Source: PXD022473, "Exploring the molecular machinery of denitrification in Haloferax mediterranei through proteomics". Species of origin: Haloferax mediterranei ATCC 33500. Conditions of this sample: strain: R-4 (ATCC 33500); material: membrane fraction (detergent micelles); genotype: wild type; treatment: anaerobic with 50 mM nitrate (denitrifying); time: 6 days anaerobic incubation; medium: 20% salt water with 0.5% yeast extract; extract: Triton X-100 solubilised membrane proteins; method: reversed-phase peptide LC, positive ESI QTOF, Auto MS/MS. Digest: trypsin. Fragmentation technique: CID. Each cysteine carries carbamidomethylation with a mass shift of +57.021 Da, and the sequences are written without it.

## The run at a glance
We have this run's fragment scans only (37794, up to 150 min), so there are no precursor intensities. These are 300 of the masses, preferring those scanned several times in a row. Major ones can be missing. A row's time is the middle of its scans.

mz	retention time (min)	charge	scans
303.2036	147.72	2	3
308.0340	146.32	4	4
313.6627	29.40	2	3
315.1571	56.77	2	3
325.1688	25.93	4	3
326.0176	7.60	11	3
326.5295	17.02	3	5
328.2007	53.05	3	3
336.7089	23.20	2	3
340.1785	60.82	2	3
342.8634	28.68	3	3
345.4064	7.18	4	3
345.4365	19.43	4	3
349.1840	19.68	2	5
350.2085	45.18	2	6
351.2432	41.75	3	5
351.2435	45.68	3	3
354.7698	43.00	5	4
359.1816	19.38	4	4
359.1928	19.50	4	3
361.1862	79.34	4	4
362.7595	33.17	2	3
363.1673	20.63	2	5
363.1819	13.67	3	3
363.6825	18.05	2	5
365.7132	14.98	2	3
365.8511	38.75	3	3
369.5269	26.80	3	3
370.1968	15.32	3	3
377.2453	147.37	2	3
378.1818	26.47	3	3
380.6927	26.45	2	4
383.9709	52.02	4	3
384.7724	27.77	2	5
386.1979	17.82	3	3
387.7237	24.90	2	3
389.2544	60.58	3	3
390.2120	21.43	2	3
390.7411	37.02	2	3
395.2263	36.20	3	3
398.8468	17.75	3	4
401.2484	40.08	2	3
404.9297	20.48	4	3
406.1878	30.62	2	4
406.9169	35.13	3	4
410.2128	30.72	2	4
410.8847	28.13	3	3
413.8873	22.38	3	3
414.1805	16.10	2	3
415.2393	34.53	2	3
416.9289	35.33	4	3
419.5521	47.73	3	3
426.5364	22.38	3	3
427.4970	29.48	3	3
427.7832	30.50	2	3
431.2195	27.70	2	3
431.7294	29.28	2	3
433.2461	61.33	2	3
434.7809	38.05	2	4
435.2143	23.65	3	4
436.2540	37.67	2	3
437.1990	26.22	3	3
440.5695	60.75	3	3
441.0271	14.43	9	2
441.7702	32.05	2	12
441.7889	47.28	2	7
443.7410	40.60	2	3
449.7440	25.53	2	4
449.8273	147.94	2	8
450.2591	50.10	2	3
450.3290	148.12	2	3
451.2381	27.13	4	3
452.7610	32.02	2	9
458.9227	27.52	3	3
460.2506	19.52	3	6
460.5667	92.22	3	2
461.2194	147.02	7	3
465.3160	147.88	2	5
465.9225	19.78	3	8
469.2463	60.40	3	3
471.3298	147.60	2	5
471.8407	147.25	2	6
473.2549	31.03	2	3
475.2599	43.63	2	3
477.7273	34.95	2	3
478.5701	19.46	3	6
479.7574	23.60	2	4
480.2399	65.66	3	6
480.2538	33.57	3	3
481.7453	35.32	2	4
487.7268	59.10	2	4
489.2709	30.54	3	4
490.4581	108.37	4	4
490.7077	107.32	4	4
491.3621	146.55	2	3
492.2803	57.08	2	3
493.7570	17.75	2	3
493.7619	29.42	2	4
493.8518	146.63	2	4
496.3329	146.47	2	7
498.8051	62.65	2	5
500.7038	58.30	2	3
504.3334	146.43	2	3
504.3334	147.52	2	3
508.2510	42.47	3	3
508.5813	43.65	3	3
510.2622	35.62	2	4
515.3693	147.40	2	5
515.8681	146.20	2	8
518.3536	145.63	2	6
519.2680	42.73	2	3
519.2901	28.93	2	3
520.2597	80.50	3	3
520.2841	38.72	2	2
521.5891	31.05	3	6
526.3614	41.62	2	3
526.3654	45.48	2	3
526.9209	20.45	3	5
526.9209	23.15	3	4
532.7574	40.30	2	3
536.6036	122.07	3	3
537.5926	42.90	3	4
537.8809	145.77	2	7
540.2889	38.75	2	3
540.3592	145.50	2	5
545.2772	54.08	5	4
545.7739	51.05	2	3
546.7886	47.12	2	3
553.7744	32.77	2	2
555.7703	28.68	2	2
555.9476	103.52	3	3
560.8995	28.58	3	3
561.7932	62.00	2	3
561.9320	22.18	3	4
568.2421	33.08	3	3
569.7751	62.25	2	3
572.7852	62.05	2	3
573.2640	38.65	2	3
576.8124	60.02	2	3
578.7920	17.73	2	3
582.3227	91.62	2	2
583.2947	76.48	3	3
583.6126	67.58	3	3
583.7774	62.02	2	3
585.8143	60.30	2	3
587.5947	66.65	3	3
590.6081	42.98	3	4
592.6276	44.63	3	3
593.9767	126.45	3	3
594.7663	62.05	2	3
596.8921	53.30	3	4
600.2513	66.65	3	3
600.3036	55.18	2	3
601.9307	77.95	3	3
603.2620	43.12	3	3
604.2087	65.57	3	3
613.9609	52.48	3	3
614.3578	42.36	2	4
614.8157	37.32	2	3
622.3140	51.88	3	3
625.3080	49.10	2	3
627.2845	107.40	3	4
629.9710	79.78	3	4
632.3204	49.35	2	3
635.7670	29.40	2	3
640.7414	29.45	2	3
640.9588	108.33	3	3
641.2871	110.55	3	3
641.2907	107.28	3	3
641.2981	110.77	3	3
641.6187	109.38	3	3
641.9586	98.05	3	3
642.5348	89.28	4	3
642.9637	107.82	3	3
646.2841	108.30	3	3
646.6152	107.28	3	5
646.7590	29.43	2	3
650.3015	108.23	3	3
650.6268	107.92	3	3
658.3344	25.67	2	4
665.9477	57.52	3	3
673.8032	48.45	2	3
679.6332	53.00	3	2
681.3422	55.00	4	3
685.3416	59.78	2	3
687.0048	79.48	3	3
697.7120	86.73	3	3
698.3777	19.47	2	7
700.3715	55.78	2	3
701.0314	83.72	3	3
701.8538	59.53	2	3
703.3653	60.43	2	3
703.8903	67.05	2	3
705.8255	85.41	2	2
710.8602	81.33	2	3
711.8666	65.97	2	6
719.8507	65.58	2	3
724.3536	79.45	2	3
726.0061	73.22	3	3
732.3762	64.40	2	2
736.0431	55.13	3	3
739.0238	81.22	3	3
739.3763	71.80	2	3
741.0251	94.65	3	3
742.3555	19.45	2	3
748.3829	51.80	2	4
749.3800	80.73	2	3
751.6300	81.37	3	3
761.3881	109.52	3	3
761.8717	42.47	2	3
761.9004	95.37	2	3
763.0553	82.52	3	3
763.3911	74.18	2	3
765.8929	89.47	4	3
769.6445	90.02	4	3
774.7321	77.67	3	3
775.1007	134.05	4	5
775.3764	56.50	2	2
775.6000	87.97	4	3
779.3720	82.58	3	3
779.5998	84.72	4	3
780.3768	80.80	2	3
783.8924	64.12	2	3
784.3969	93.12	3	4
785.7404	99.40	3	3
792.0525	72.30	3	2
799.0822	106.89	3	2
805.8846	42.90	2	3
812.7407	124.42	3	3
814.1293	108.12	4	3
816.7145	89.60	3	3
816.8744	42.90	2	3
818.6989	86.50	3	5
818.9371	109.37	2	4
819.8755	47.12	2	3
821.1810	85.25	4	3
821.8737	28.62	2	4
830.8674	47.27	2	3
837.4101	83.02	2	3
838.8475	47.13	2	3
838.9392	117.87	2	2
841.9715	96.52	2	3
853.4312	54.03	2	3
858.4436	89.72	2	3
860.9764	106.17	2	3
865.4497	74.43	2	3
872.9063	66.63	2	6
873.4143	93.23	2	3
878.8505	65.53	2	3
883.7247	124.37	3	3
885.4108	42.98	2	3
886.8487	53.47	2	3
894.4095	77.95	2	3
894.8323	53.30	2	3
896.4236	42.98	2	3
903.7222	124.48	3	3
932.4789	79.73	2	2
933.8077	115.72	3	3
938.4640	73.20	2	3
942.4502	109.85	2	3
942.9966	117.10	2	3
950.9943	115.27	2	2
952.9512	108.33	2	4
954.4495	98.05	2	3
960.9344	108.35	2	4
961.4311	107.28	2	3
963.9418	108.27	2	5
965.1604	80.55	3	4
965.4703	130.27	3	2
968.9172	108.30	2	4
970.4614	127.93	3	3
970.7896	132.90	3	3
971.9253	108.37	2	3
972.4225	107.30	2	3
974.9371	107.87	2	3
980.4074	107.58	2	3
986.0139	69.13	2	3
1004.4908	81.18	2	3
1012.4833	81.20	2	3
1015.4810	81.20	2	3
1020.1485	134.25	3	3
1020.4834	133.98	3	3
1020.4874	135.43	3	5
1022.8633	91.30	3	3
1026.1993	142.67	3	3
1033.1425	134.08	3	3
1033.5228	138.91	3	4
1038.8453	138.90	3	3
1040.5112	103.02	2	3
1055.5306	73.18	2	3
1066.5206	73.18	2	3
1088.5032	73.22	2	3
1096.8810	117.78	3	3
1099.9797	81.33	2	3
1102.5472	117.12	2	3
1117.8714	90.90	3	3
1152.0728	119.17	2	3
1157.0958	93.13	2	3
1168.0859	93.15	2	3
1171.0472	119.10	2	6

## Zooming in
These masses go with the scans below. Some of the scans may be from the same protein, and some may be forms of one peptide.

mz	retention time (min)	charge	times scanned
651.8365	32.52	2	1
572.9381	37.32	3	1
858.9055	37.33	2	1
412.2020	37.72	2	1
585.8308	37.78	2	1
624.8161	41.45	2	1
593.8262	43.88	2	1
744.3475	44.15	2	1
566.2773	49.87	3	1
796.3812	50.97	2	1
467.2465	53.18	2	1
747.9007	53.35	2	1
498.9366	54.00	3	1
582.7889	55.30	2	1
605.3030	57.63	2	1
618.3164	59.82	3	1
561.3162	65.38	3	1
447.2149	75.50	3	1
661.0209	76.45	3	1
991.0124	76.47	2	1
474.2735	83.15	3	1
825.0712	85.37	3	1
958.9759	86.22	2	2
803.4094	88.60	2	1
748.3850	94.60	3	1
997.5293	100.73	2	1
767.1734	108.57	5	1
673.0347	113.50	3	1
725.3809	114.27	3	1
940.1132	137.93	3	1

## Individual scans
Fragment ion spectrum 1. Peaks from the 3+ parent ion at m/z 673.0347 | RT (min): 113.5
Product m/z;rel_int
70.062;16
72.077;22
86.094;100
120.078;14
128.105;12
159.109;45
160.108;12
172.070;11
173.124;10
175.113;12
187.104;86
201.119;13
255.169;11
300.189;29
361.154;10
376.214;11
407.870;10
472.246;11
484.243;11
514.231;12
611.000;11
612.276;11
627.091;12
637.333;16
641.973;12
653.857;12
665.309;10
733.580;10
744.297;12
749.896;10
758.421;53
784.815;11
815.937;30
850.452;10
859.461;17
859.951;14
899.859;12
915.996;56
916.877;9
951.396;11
Marked peaks: b3 300.189, b5-H2O 484.243, y16+++ 611.000, y5 637.333, y13++ 758.421, y14++ 815.937, y15-H2O++ 850.452, y15++ 859.461, y16++ 915.996
Top hit: SVLSDPLRDINGLFDSLR (confidence 0.90)
Source protein: FAD-dependent oxidoreductase (crtI, I3R2P9)

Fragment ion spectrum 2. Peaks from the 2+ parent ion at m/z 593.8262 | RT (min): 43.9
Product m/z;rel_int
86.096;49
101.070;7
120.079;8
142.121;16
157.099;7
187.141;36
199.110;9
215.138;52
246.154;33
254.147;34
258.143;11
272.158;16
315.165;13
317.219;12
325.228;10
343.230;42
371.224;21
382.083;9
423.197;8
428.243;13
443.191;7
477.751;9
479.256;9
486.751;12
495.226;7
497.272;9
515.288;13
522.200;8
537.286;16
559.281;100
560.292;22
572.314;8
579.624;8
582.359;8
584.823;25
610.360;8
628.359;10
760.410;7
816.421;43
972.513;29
Marked peaks: immonium L/I 86.096, a2 187.141, b2 215.138, y2 246.154, b3-H2O 254.147, internal TGV 258.143, b3 272.158, internal TGVG 315.165, a4 343.230, b4 371.224, b5 428.243, y10-H2O++ 477.751, y10++ 486.751, b6-H2O 497.272, b6 515.288, y11++ 537.286, y5 559.281, parent-H2O++ 584.823, b7-H2O 610.360, b7 628.359, y8 816.421, y10 972.513
Top hit: LTGVGSIPTDAR (confidence 0.99)
Source protein: FAD-dependent oxidoreductase (crtI, I3R2P9)

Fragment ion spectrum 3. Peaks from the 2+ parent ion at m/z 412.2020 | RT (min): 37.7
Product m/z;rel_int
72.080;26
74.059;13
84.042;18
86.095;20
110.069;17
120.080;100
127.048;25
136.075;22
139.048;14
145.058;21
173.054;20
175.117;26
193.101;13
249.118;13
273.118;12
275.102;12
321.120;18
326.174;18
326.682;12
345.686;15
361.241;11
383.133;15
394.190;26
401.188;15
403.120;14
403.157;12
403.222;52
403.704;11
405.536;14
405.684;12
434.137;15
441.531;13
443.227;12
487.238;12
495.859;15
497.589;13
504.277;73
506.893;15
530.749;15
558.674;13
Marked peaks: immonium T 74.059, immonium L/I 86.095, immonium F 120.080, a2 145.058, b2 173.054, y1 175.117, y2-NH3 273.118, y5++ 326.174, y6-H2O++ 345.686, b4-H2O 403.157, y3 403.222, y4-NH3 487.238, y4 504.277
Top hit: DGFTLDR (confidence 0.95)
Source protein: FAD-dependent oxidoreductase (crtI, I3R2P9)

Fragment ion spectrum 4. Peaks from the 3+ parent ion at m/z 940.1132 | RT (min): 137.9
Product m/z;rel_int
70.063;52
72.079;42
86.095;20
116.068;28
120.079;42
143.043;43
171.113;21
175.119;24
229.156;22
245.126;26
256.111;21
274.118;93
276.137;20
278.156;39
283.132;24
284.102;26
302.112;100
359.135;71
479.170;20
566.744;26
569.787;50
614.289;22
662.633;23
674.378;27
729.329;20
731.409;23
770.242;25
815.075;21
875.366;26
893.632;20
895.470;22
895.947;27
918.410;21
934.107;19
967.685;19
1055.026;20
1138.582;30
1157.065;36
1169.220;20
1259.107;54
Marked peaks: immonium P 70.063, immonium V 72.079, immonium L/I 86.095, immonium F 120.079, internal VA 171.113, y1 175.119, internal PF 245.126, a2 274.118, b2-H2O 284.102, b2 302.112, b3 359.135, y10++ 569.787, y6 674.378, y7 731.409, parent-H2O+++ 934.107, y10 1138.582, y20++ 1157.065, y22++ 1259.107
Top hit: DWGFSEDFIEHFVAPFYGGITLDR (confidence 0.90)
Source protein: FAD-dependent oxidoreductase (crtI, I3R2P9)

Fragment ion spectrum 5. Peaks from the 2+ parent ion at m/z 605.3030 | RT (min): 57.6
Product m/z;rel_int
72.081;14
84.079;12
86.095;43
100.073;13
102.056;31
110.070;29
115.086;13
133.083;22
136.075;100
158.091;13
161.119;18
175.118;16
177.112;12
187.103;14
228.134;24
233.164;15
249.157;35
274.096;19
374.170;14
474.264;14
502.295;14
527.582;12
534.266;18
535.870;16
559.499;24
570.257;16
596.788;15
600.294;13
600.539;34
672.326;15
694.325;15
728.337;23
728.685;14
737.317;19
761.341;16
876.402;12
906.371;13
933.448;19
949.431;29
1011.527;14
Marked peaks: nothing assigned
Top hit: no peptide assigned

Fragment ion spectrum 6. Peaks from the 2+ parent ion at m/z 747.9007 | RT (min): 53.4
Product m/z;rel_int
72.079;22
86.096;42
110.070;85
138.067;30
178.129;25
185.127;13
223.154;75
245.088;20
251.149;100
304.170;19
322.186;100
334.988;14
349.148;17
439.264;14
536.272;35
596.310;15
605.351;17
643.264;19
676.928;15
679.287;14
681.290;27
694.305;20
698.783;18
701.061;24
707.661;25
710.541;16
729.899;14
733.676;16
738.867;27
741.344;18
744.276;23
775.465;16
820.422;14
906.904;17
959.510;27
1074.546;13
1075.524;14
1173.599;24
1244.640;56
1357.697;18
Marked peaks: immonium V 72.079, immonium L/I 86.096, immonium H 110.070, internal LA 185.127, a2 223.154, b2 251.149, b3-H2O 304.170, b3 322.186, b5 536.272, b12++ 596.310, y9 959.510, y10 1074.546, y11 1173.599, y12 1244.640, y13 1357.697
Top hit: HLAVDGADVTVIER (confidence 0.90)
Source protein: FAD-dependent oxidoreductase (crtI, I3R2P9)

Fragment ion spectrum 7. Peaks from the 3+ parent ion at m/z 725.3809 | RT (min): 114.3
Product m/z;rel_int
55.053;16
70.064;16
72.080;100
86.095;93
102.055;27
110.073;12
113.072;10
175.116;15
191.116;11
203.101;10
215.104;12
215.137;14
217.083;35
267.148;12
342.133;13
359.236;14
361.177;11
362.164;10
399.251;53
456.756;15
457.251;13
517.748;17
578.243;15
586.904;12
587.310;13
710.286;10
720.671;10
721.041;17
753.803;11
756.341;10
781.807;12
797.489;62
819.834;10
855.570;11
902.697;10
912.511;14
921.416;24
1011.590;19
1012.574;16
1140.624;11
Marked peaks: immonium P 70.064, immonium V 72.080, immonium L/I 86.095, immonium E 102.055, y1 175.116, internal TL 215.137, b2 217.083, y3 359.236, y7++ 399.251, y8++ 456.756, b5 578.243, y7 797.489, y8 912.511, b8 921.416, y9 1011.590, y10 1140.624
Top hit: SEVDFETLLEVDPEVIAIR (confidence 0.99)
Source protein: ABC transporter substrate-binding protein (HFX_1692, I3R588)

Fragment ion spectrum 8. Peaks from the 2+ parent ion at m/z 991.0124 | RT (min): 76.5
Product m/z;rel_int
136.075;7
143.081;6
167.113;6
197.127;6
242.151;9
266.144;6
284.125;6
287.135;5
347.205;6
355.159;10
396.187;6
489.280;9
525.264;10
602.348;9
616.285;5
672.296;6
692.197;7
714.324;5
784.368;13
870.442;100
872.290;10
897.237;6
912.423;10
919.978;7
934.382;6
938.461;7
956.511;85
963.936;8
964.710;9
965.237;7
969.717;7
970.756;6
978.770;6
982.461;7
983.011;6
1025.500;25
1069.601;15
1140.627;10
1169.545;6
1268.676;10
Marked peaks: b2 143.081, internal VP 197.127, b3 242.151, internal PAD 284.125, y3 347.205, internal PEQ 355.159, y5 489.280, b6 525.264, y17++ 870.442, b10 912.423, y18++ 919.978, y9 956.511, b11 1025.500, y10 1069.601, y11 1140.627, y12 1268.676
Top hit: AAVPADGMQAIPEQLAATAR (confidence 0.90)
Source protein: FAD-dependent oxidoreductase (crtI, I3R2P9)

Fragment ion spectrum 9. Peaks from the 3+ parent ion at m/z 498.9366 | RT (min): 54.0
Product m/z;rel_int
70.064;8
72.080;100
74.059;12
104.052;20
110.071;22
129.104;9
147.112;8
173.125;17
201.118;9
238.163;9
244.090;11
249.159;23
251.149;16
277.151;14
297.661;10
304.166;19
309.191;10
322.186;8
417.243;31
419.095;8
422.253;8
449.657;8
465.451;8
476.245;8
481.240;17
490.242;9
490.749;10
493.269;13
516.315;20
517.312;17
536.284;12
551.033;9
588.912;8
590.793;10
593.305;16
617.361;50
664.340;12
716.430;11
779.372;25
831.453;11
Same neutral mass as scan 6, at another charge. Recurring here: scan 6's b2, b3 and b5.
Marked peaks: immonium V 72.080, immonium T 74.059, immonium H 110.071, internal DGA 244.090, b2 251.149, y2 304.166, b3 322.186, y3 417.243, b10-H2O++ 481.240, b10++ 490.242, parent-NH3+++ 493.269, y4 516.315, b5 536.284, b6 593.305, y5 617.361, b7 664.340, y6 716.430, b8 779.372, y7 831.453
Top hit: HLAVDGADVTVIER (confidence 0.99)
Source protein: FAD-dependent oxidoreductase (crtI, I3R2P9)

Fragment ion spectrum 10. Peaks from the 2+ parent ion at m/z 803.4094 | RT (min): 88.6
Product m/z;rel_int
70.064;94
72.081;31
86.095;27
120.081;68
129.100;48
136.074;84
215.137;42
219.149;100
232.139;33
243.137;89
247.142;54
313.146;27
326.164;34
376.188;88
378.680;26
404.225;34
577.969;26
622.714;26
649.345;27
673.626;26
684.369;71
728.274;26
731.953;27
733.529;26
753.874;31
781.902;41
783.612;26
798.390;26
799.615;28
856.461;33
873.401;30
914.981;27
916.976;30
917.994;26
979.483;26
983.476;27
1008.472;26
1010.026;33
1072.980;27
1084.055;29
Marked peaks: nothing assigned
Top hit: unidentified

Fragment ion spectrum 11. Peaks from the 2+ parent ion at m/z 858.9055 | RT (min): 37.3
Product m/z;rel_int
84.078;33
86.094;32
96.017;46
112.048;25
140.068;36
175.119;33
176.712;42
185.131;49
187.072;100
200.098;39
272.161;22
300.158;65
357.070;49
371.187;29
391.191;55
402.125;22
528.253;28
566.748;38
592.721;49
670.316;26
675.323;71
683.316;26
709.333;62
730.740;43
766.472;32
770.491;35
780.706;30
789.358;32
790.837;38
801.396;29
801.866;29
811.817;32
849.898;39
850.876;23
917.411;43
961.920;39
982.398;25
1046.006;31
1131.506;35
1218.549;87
Marked peaks: immonium L/I 86.094, y1 175.119, b2 187.072, a3 272.161, b3 300.158, b4 371.187, y3 391.191, y4 528.253, y5 675.323, y12++ 709.333, y6 789.358, y14++ 801.396, parent-H2O++ 849.898, y7 917.411, y9 1131.506, y10 1218.549
Top hit: DALAQSDVQNFHESR (confidence 0.99)
Source protein: ABC transporter substrate-binding protein (HFX_1692, I3R588)

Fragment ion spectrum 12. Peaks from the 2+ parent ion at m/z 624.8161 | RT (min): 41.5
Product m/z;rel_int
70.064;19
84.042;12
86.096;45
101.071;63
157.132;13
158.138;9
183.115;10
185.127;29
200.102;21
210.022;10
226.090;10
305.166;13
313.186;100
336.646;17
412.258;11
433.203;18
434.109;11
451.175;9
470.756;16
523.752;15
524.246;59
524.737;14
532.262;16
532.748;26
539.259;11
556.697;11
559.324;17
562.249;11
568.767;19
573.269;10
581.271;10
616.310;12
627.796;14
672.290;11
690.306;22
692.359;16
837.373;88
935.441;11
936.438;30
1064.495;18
Marked peaks: immonium L/I 86.096, immonium Q 101.071, a2 157.132, b2 185.127, internal AQ 200.102, b3 313.186, y5-H2O++ 336.646, b4 412.258, y3 433.203, y8-H2O++ 523.752, y8-NH3++ 524.246, y8++ 532.748, b5 559.324, y4 562.249, parent-NH3++ 616.310, y5-H2O 672.290, y5 690.306, y6 837.373, y7 936.438, y8 1064.495
Top hit: LAQVFQEEER (confidence 0.99)
Source protein: ABC transporter substrate-binding protein (HFX_1692, I3R588)

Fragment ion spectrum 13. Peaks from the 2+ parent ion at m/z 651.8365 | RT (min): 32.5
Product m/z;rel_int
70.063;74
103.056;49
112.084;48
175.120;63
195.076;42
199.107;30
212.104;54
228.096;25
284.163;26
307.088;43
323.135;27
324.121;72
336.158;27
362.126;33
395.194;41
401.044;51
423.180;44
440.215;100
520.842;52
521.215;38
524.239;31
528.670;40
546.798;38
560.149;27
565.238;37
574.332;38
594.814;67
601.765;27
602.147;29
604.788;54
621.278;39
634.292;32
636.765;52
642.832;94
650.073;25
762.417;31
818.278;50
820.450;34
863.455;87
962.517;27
Marked peaks: immonium P 70.063, y1 175.120, b2-NH3 195.076, b2 212.104, b3-H2O 323.135, b3-NH3 324.121, b4 440.215, b5-NH3 524.239, y4 574.332, y10++ 594.814, parent-H2O++ 642.832, y6 762.417, y7 863.455, y8 962.517
Top hit: NPEVTTSDK[+43.0058]LR (confidence 0.85) / something unlisted (confidence 0.15)
Source protein: FAD-dependent oxidoreductase (crtI, I3R2P9)

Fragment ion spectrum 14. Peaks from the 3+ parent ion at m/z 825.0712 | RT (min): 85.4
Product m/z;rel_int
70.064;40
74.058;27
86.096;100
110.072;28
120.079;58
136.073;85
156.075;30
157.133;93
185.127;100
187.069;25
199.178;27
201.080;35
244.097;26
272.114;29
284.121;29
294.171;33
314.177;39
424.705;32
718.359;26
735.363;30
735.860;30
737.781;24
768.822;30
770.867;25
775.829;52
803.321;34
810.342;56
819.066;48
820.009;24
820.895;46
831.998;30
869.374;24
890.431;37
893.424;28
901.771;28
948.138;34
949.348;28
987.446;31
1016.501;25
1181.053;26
Marked peaks: immonium P 70.064, immonium L/I 86.096, immonium H 110.072, immonium F 120.079, immonium Y 136.073, a2 157.133, b2 185.127, y6-H2O 718.359, y13++ 735.363, y13++ isotope 735.860, y14++ 770.867, parent-H2O+++ 819.066, y8 890.431
Top hit: LAEEYEVVAVDLDHPGFEVDAR (confidence 0.60) / something unlisted (confidence 0.40)
Source protein: NAD(P)-dependent oxidoreductase (galE6, I3R0U3), if the peptide is right

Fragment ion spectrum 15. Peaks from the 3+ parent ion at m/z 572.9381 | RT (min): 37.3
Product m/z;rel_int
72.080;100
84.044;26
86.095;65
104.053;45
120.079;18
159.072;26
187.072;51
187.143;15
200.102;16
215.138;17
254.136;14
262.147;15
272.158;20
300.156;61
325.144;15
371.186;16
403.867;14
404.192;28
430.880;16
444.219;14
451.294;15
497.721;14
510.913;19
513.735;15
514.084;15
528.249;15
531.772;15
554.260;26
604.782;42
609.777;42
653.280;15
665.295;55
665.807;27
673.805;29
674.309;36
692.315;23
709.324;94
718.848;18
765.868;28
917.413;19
The same neutral mass as scan 11, in a different charge state and at about the same time. Recurring here: that scan's b2, b3, b4, y4, y7 and y12++.
Marked peaks: immonium V 72.080, immonium E-H2O 84.044, immonium L/I 86.095, immonium F 120.079, b2 187.072, internal AQ 200.102, y2 262.147, a3 272.158, b3 300.156, b4 371.186, y13+++ 510.913, y4 528.249, y10++ 609.777, y11-NH3++ 665.295, y11++ 673.805, y11++ isotope 674.309, y12++ 709.324, y13++ 765.868, y7 917.413
Top hit: DALAQSDVQNFHESR (confidence 0.99)
Source protein: ABC transporter substrate-binding protein (HFX_1692, I3R588)

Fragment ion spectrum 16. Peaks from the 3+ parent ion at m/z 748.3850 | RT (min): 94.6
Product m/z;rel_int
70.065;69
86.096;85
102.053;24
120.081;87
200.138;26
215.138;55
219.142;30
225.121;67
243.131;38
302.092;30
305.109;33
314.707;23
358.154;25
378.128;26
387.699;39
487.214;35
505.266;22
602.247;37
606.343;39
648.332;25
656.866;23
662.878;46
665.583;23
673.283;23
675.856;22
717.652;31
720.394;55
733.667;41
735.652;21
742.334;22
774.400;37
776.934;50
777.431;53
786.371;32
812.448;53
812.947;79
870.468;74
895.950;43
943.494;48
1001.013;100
Marked peaks: immonium P 70.065, immonium L/I 86.096, immonium F 120.081, a2 215.138, b2-H2O 225.121, b2 243.131, b3 358.154, internal DFD 378.128, y7++ 387.699, b4-H2O 487.214, b5-H2O 602.247, y11++ 606.343, y12++ 662.878, b6-H2O 673.283, y13++ 720.394, y7 774.400, y14++ 776.934, y14++ isotope 777.431, b7-H2O 786.371, y15++ 812.448, y15++ isotope 812.947, y17++ 943.494, y18++ 1001.013
Top hit: ELDFDALDLRPLAPGATICR (confidence 0.90)
Source protein: FAD-dependent oxidoreductase (crtI, I3R2P9)

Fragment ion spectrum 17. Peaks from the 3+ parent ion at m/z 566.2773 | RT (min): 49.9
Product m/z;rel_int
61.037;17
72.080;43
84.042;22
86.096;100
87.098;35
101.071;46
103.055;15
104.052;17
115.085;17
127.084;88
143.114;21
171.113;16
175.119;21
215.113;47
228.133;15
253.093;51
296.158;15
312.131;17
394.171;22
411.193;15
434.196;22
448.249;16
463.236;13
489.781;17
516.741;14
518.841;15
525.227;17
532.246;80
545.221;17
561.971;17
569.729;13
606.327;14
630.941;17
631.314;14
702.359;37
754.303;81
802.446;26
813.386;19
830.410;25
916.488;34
Marked peaks: immonium V 72.080, immonium L/I 86.096, immonium Q 101.071, internal LG 171.113, y1 175.119, internal VQ 228.133, b2 253.093, b8++ 434.196, b10-NH3++ 525.227, y4 532.246, y5 631.314, y6 702.359, b7 754.303, y7-NH3 813.386, y7 830.410
Top hit: DHDLGSELQAVQNDR (confidence 0.90)
Source protein: ABC transporter substrate-binding protein (HFX_1692, I3R588)

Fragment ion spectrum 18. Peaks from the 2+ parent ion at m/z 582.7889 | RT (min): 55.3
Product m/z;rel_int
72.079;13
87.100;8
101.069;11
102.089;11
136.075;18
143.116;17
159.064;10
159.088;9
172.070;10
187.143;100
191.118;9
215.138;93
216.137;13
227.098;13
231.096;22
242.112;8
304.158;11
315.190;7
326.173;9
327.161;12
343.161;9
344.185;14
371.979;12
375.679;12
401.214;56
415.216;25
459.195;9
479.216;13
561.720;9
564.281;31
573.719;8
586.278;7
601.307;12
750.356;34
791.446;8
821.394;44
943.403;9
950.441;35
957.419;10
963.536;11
Marked peaks: immonium Y 136.075, a2 187.143, b2 215.138, y2 304.158, b3-H2O 326.173, b3 344.185, y5++ 375.679, y3 401.214, b4 415.216, y4 564.281, b5 601.307, y5 750.356, y6 821.394, y7 950.441
Top hit: TLEAWYPER (confidence 0.99)
Source protein: FAD-dependent oxidoreductase (crtI, I3R2P9)

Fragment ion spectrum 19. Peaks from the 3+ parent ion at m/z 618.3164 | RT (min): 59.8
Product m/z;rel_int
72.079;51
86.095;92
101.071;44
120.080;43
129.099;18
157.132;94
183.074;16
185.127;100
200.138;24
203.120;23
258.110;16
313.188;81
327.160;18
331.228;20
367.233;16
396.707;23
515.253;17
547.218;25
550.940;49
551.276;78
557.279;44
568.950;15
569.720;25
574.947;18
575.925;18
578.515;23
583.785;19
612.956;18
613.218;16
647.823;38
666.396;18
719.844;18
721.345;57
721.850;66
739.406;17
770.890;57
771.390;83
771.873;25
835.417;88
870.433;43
Marked peaks: immonium V 72.079, immonium L/I 86.095, immonium Q 101.071, immonium F 120.080, a2 157.132, b2 185.127, internal QE 258.110, b3 313.188, y3 331.228, y9++ 583.785, y10++ 647.823, y11++ 721.345, y11++ isotope 721.850, y12++ 770.890, y12++ isotope 771.390, y14++ 870.433
Top hit: LAQVFQEEERYEALK (confidence 0.99)
Source protein: ABC transporter substrate-binding protein (HFX_1692, I3R588)

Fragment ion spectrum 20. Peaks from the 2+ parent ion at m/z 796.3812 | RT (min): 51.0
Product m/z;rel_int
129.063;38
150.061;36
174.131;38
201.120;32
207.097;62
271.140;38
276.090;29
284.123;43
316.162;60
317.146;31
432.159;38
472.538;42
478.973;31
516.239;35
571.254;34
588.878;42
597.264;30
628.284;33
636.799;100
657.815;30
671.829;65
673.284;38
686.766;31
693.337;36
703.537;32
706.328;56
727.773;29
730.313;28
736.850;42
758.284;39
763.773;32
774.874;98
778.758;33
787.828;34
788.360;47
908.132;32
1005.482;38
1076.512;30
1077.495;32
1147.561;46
Marked peaks: y2 207.097, b3 316.162, b5 516.239, b12-NH3++ 628.284, b12++ 636.799, b13++ 693.337, y6 706.328, b14++ 736.850, y9 1005.482, y10 1076.512, y11 1147.561
Top hit: [+43.0058]-SGKEAADAIRDDLST (confidence 0.70) / SGK[+43.0058]EAADAIRDDLST (confidence 0.15) / something unlisted (confidence 0.15)
Source protein: FAD-dependent oxidoreductase (crtI, I3R2P9)

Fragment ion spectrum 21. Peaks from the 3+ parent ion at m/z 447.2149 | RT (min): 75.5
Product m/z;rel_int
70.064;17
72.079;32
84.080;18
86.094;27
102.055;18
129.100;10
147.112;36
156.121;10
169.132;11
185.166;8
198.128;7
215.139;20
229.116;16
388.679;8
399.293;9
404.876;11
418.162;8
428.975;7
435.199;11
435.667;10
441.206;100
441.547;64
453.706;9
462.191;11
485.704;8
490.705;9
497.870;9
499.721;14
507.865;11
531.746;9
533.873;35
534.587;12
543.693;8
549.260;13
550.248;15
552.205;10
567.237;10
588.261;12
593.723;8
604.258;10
Marked peaks: nothing assigned
Top hit: no confident match

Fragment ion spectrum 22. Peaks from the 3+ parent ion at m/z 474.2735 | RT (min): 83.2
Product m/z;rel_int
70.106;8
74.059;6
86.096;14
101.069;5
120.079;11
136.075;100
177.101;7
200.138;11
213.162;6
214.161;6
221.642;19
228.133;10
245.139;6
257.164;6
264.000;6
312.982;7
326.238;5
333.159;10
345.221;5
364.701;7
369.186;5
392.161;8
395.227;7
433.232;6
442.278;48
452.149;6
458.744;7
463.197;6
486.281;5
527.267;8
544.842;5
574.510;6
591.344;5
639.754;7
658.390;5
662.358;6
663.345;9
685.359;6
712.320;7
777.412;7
Marked peaks: immonium T 74.059, immonium L/I 86.096, immonium Q 101.069, immonium F 120.079, immonium Y 136.075, a2 177.101, internal QV-CO 200.138, y4++ 221.642, internal QV 228.133, y2-NH3 257.164, b3 333.159, y3 345.221, y4 442.278, y9-H2O++ 486.281, b6 658.390, y6 662.358
Top hit: GFQVLLTGYPAVR (confidence 0.90)
Source protein: FAD-dependent oxidoreductase (crtI, I3R2P9)

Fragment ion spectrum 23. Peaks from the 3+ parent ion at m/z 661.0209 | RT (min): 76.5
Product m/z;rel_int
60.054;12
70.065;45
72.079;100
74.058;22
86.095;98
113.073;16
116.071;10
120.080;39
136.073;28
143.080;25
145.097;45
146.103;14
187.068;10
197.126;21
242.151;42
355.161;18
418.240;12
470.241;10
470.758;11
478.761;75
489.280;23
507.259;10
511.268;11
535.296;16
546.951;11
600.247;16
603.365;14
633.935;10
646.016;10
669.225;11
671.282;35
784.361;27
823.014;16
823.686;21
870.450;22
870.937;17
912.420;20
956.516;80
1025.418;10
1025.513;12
The same neutral mass as scan 8, at another charge and at about the same time. Recurring here: scan 8's b2, b3, b10, b11, y5, y9 and y17++.
Marked peaks: immonium P 70.065, immonium V 72.079, immonium L/I 86.095, b2 143.080, b3 242.151, internal PEQ 355.161, y4 418.240, y9-NH3++ 470.241, y9++ 478.761, y5 489.280, b6-H2O 507.259, y10++ 535.296, internal PADGMQ 600.247, y17++ 870.450, b10 912.420, y9 956.516, b11 1025.513
Top hit: AAVPADGMQAIPEQLAATAR (confidence 0.90)
Source protein: FAD-dependent oxidoreductase (crtI, I3R2P9)

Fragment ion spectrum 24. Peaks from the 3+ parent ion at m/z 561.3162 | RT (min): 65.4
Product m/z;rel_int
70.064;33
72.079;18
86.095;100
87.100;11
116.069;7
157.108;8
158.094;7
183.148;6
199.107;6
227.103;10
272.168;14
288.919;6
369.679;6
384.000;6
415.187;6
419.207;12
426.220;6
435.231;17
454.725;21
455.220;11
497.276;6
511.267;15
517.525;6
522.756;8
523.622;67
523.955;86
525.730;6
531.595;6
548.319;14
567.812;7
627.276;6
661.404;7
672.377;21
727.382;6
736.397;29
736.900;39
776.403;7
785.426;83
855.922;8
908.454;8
Marked peaks: immonium P 70.064, immonium V 72.079, immonium L/I 86.095, immonium L/I isotope 87.100, y1-H2O 157.108, y1-NH3 158.094, a2 183.148, y2 272.168, b7++ 426.220, y3 435.231, b9++ 511.267, y13+++ 523.622, y13+++ isotope 523.955, y4 548.319, b10++ 567.812, y5 661.404, y12-H2O++ 727.382, y12++ 736.397, y12++ isotope 736.900, y13-NH3++ 776.403
Top hit: LPEERPEVAILYPR (confidence 0.90)
Source protein: ABC transporter substrate-binding protein (HFX_1692, I3R588)

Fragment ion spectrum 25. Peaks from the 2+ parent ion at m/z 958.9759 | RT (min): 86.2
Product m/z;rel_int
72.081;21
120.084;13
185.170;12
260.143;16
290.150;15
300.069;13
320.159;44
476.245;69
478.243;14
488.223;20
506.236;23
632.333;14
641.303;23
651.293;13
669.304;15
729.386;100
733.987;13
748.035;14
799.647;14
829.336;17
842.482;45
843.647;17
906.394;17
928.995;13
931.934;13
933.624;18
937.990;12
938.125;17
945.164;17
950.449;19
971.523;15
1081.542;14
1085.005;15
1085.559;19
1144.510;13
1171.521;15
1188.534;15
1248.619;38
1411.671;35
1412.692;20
Marked peaks: immonium V 72.081, y2 290.150, b3 320.159, y4 476.245, a4 478.243, b4-H2O 488.223, b4 506.236, y6 632.333, a5 641.303, b5-H2O 651.293, b5 669.304, y7 729.386, y8 842.482, parent-NH3++ 950.449, y9 971.523, y10 1085.559, b9-NH3 1171.521, b9 1188.534, y11 1248.619, y12 1411.671
Top hit: FATWYYNELPGVSVDR (confidence 0.90)
Source protein: ABC transporter substrate-binding protein (HFX_1692, I3R588)

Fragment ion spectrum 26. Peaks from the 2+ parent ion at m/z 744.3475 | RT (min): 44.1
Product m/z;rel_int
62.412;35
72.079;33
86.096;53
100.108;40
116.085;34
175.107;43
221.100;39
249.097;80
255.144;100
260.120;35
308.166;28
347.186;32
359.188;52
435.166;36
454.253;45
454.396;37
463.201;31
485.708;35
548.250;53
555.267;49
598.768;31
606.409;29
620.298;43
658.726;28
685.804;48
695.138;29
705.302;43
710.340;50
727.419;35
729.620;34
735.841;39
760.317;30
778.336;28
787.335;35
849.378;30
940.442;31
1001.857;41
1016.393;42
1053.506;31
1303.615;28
Marked peaks: immonium L/I 86.096, a2 221.100, b2 249.097, b4 435.166, b5 548.250, y11++ 620.298, y6 710.340, parent-NH3++ 735.841, b7-H2O 760.317, b7 778.336, b8 849.378, y8 940.442, y9 1053.506
Top hit: [-17.0265]-QHGELTEAEFESK (confidence 0.90)
Source protein: ABC transporter substrate-binding protein (HFX_1692, I3R588)

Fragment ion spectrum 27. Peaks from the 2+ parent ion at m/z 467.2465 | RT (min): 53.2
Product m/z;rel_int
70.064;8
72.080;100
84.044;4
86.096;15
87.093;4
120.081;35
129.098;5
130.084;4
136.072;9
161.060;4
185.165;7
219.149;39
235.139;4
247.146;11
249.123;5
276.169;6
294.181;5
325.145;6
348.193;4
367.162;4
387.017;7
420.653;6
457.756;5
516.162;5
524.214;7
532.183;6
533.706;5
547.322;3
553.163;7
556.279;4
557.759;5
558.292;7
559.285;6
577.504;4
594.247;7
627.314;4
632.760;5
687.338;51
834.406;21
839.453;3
Marked peaks: immonium V 72.080, immonium E-H2O 84.044, immonium F 120.081, y1-NH3 130.084, a2 219.149, b2 247.146, internal TF 249.123, y2-H2O 276.169, y2 294.181, a3 348.193, y4 558.292, y5 687.338, y6 834.406
Top hit: VFEYTFK (confidence 0.90)
Source protein: FAD-dependent oxidoreductase (crtI, I3R2P9)

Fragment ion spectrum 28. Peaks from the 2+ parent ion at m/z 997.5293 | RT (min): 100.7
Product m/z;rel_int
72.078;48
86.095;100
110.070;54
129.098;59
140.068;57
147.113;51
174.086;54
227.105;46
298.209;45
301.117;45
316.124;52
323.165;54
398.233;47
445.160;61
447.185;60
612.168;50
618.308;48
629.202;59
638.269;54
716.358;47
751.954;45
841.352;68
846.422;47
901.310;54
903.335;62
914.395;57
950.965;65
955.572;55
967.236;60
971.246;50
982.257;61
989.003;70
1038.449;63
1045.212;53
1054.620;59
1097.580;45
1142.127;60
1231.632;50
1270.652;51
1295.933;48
Marked peaks: nothing assigned
Top hit: no reliable match

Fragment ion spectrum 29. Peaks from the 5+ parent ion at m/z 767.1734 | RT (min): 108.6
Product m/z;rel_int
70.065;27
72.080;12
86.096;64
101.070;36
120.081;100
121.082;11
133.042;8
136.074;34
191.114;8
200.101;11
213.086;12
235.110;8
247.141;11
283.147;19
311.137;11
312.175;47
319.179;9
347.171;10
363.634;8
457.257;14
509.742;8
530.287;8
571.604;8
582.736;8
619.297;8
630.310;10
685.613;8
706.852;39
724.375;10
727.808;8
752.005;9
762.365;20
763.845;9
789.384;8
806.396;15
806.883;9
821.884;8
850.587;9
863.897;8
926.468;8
Marked peaks: immonium P 70.065, immonium L/I 86.096, immonium Q 101.070, immonium F 120.081, immonium F isotope 121.082, immonium Y 136.074, internal AQ 200.101, internal PD 213.086, internal SF 235.110, a2 283.147, b2 311.137, y2 312.175, y5++ 319.179, internal FAQ 347.171, y12++ 706.852, y6 724.375, y13-NH3++ 762.365, y14++ 806.396
Top hit: YFDDLELLHTDYISFAQFAQPPEIHDSLPDHR via the M+2 peak (confidence 0.60) / something unlisted (confidence 0.40)
Source protein: FAD-dependent oxidoreductase (crtI, I3R2P9), if the peptide is right

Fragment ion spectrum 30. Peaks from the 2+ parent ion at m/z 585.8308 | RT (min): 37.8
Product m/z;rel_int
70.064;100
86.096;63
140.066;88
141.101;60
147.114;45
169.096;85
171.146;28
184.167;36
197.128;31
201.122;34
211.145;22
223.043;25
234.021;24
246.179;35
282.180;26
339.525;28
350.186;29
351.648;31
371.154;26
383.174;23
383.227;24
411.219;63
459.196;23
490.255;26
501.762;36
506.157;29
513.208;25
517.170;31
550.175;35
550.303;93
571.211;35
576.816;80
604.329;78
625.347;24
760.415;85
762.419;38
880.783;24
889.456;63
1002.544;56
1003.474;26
Marked peaks: immonium P 70.064, immonium L/I 86.096, a2 141.101, y1 147.114, b2 169.096, y2 246.179, b3 282.180, a4 383.227, b4 411.219, y11++ 550.303, parent-H2O++ 576.816, y6 604.329, y8 760.415, y9 889.456, y10 1002.544
Top hit: APIEGVGTAEVK (confidence 0.90)
Source protein: Thioesterase (fcbC, I3R5K6)

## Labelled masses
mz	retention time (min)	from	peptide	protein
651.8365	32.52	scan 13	NPEVTTSDK[+43.0058]LR	crtI
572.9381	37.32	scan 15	DALAQSDVQNFHESR	ABC transporter substrate-binding protein (I3R588)
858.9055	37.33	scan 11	DALAQSDVQNFHESR	ABC transporter substrate-binding protein (I3R588)
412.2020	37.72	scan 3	DGFTLDR	crtI
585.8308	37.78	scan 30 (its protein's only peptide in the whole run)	APIEGVGTAEVK	fcbC (rests on one peptide)
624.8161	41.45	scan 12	LAQVFQEEER	ABC transporter substrate-binding protein (I3R588)
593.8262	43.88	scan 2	LTGVGSIPTDAR	crtI
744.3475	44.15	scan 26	[-17.0265]-QHGELTEAEFESK	ABC transporter substrate-binding protein (I3R588)
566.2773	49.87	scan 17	DHDLGSELQAVQNDR	ABC transporter substrate-binding protein (I3R588)
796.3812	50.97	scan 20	[+43.0058]-SGKEAADAIRDDLST (site uncertain)	crtI
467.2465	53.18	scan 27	VFEYTFK	crtI
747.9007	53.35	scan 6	HLAVDGADVTVIER	crtI
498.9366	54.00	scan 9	HLAVDGADVTVIER	crtI
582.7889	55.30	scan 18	TLEAWYPER	crtI
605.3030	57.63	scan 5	not assigned	-
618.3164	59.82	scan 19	LAQVFQEEERYEALK	ABC transporter substrate-binding protein (I3R588)
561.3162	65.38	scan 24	LPEERPEVAILYPR	ABC transporter substrate-binding protein (I3R588)
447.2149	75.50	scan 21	not assigned	-
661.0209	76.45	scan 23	AAVPADGMQAIPEQLAATAR	crtI
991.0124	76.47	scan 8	AAVPADGMQAIPEQLAATAR	crtI
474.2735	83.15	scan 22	GFQVLLTGYPAVR	crtI
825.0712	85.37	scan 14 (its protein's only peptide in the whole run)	LAEEYEVVAVDLDHPGFEVDAR (uncertain)	galE6, if the peptide is right (rests on one peptide)
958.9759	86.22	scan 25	FATWYYNELPGVSVDR	ABC transporter substrate-binding protein (I3R588)
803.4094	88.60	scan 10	not assigned	-
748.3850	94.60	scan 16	ELDFDALDLRPLAPGATICR	crtI
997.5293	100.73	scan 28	not assigned	-
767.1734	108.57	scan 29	YFDDLELLHTDYISFAQFAQPPEIHDSLPDHR via the M+2 peak (uncertain)	crtI, if the peptide is right
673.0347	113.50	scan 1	SVLSDPLRDINGLFDSLR	crtI
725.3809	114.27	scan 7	SEVDFETLLEVDPEVIAIR	ABC transporter substrate-binding protein (I3R588)
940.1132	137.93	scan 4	DWGFSEDFIEHFVAPFYGGITLDR	crtI

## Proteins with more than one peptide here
- Scans 1, 2, 3, 4, 6, 8, 9, 13, 16, 18, 20, 22, 23 and 27: 12 peptides of FAD-dependent oxidoreductase (crtI, I3R2P9). These scans cover residues 21-34, 48-67, 69-88, 93-121, 151-174, 182-188, 195-214, 262-273, 348-356 and 412-426 of its 426 residues. Scan 29 may belong here too.
- Scans 7, 11, 12, 15, 17, 19, 24, 25 and 26: 8 peptides of ABC transporter substrate-binding protein (HFX_1692, I3R588). These scans cover residues 116-131, 210-224, 238-251, 279-325 and 332-346 of its 395 residues.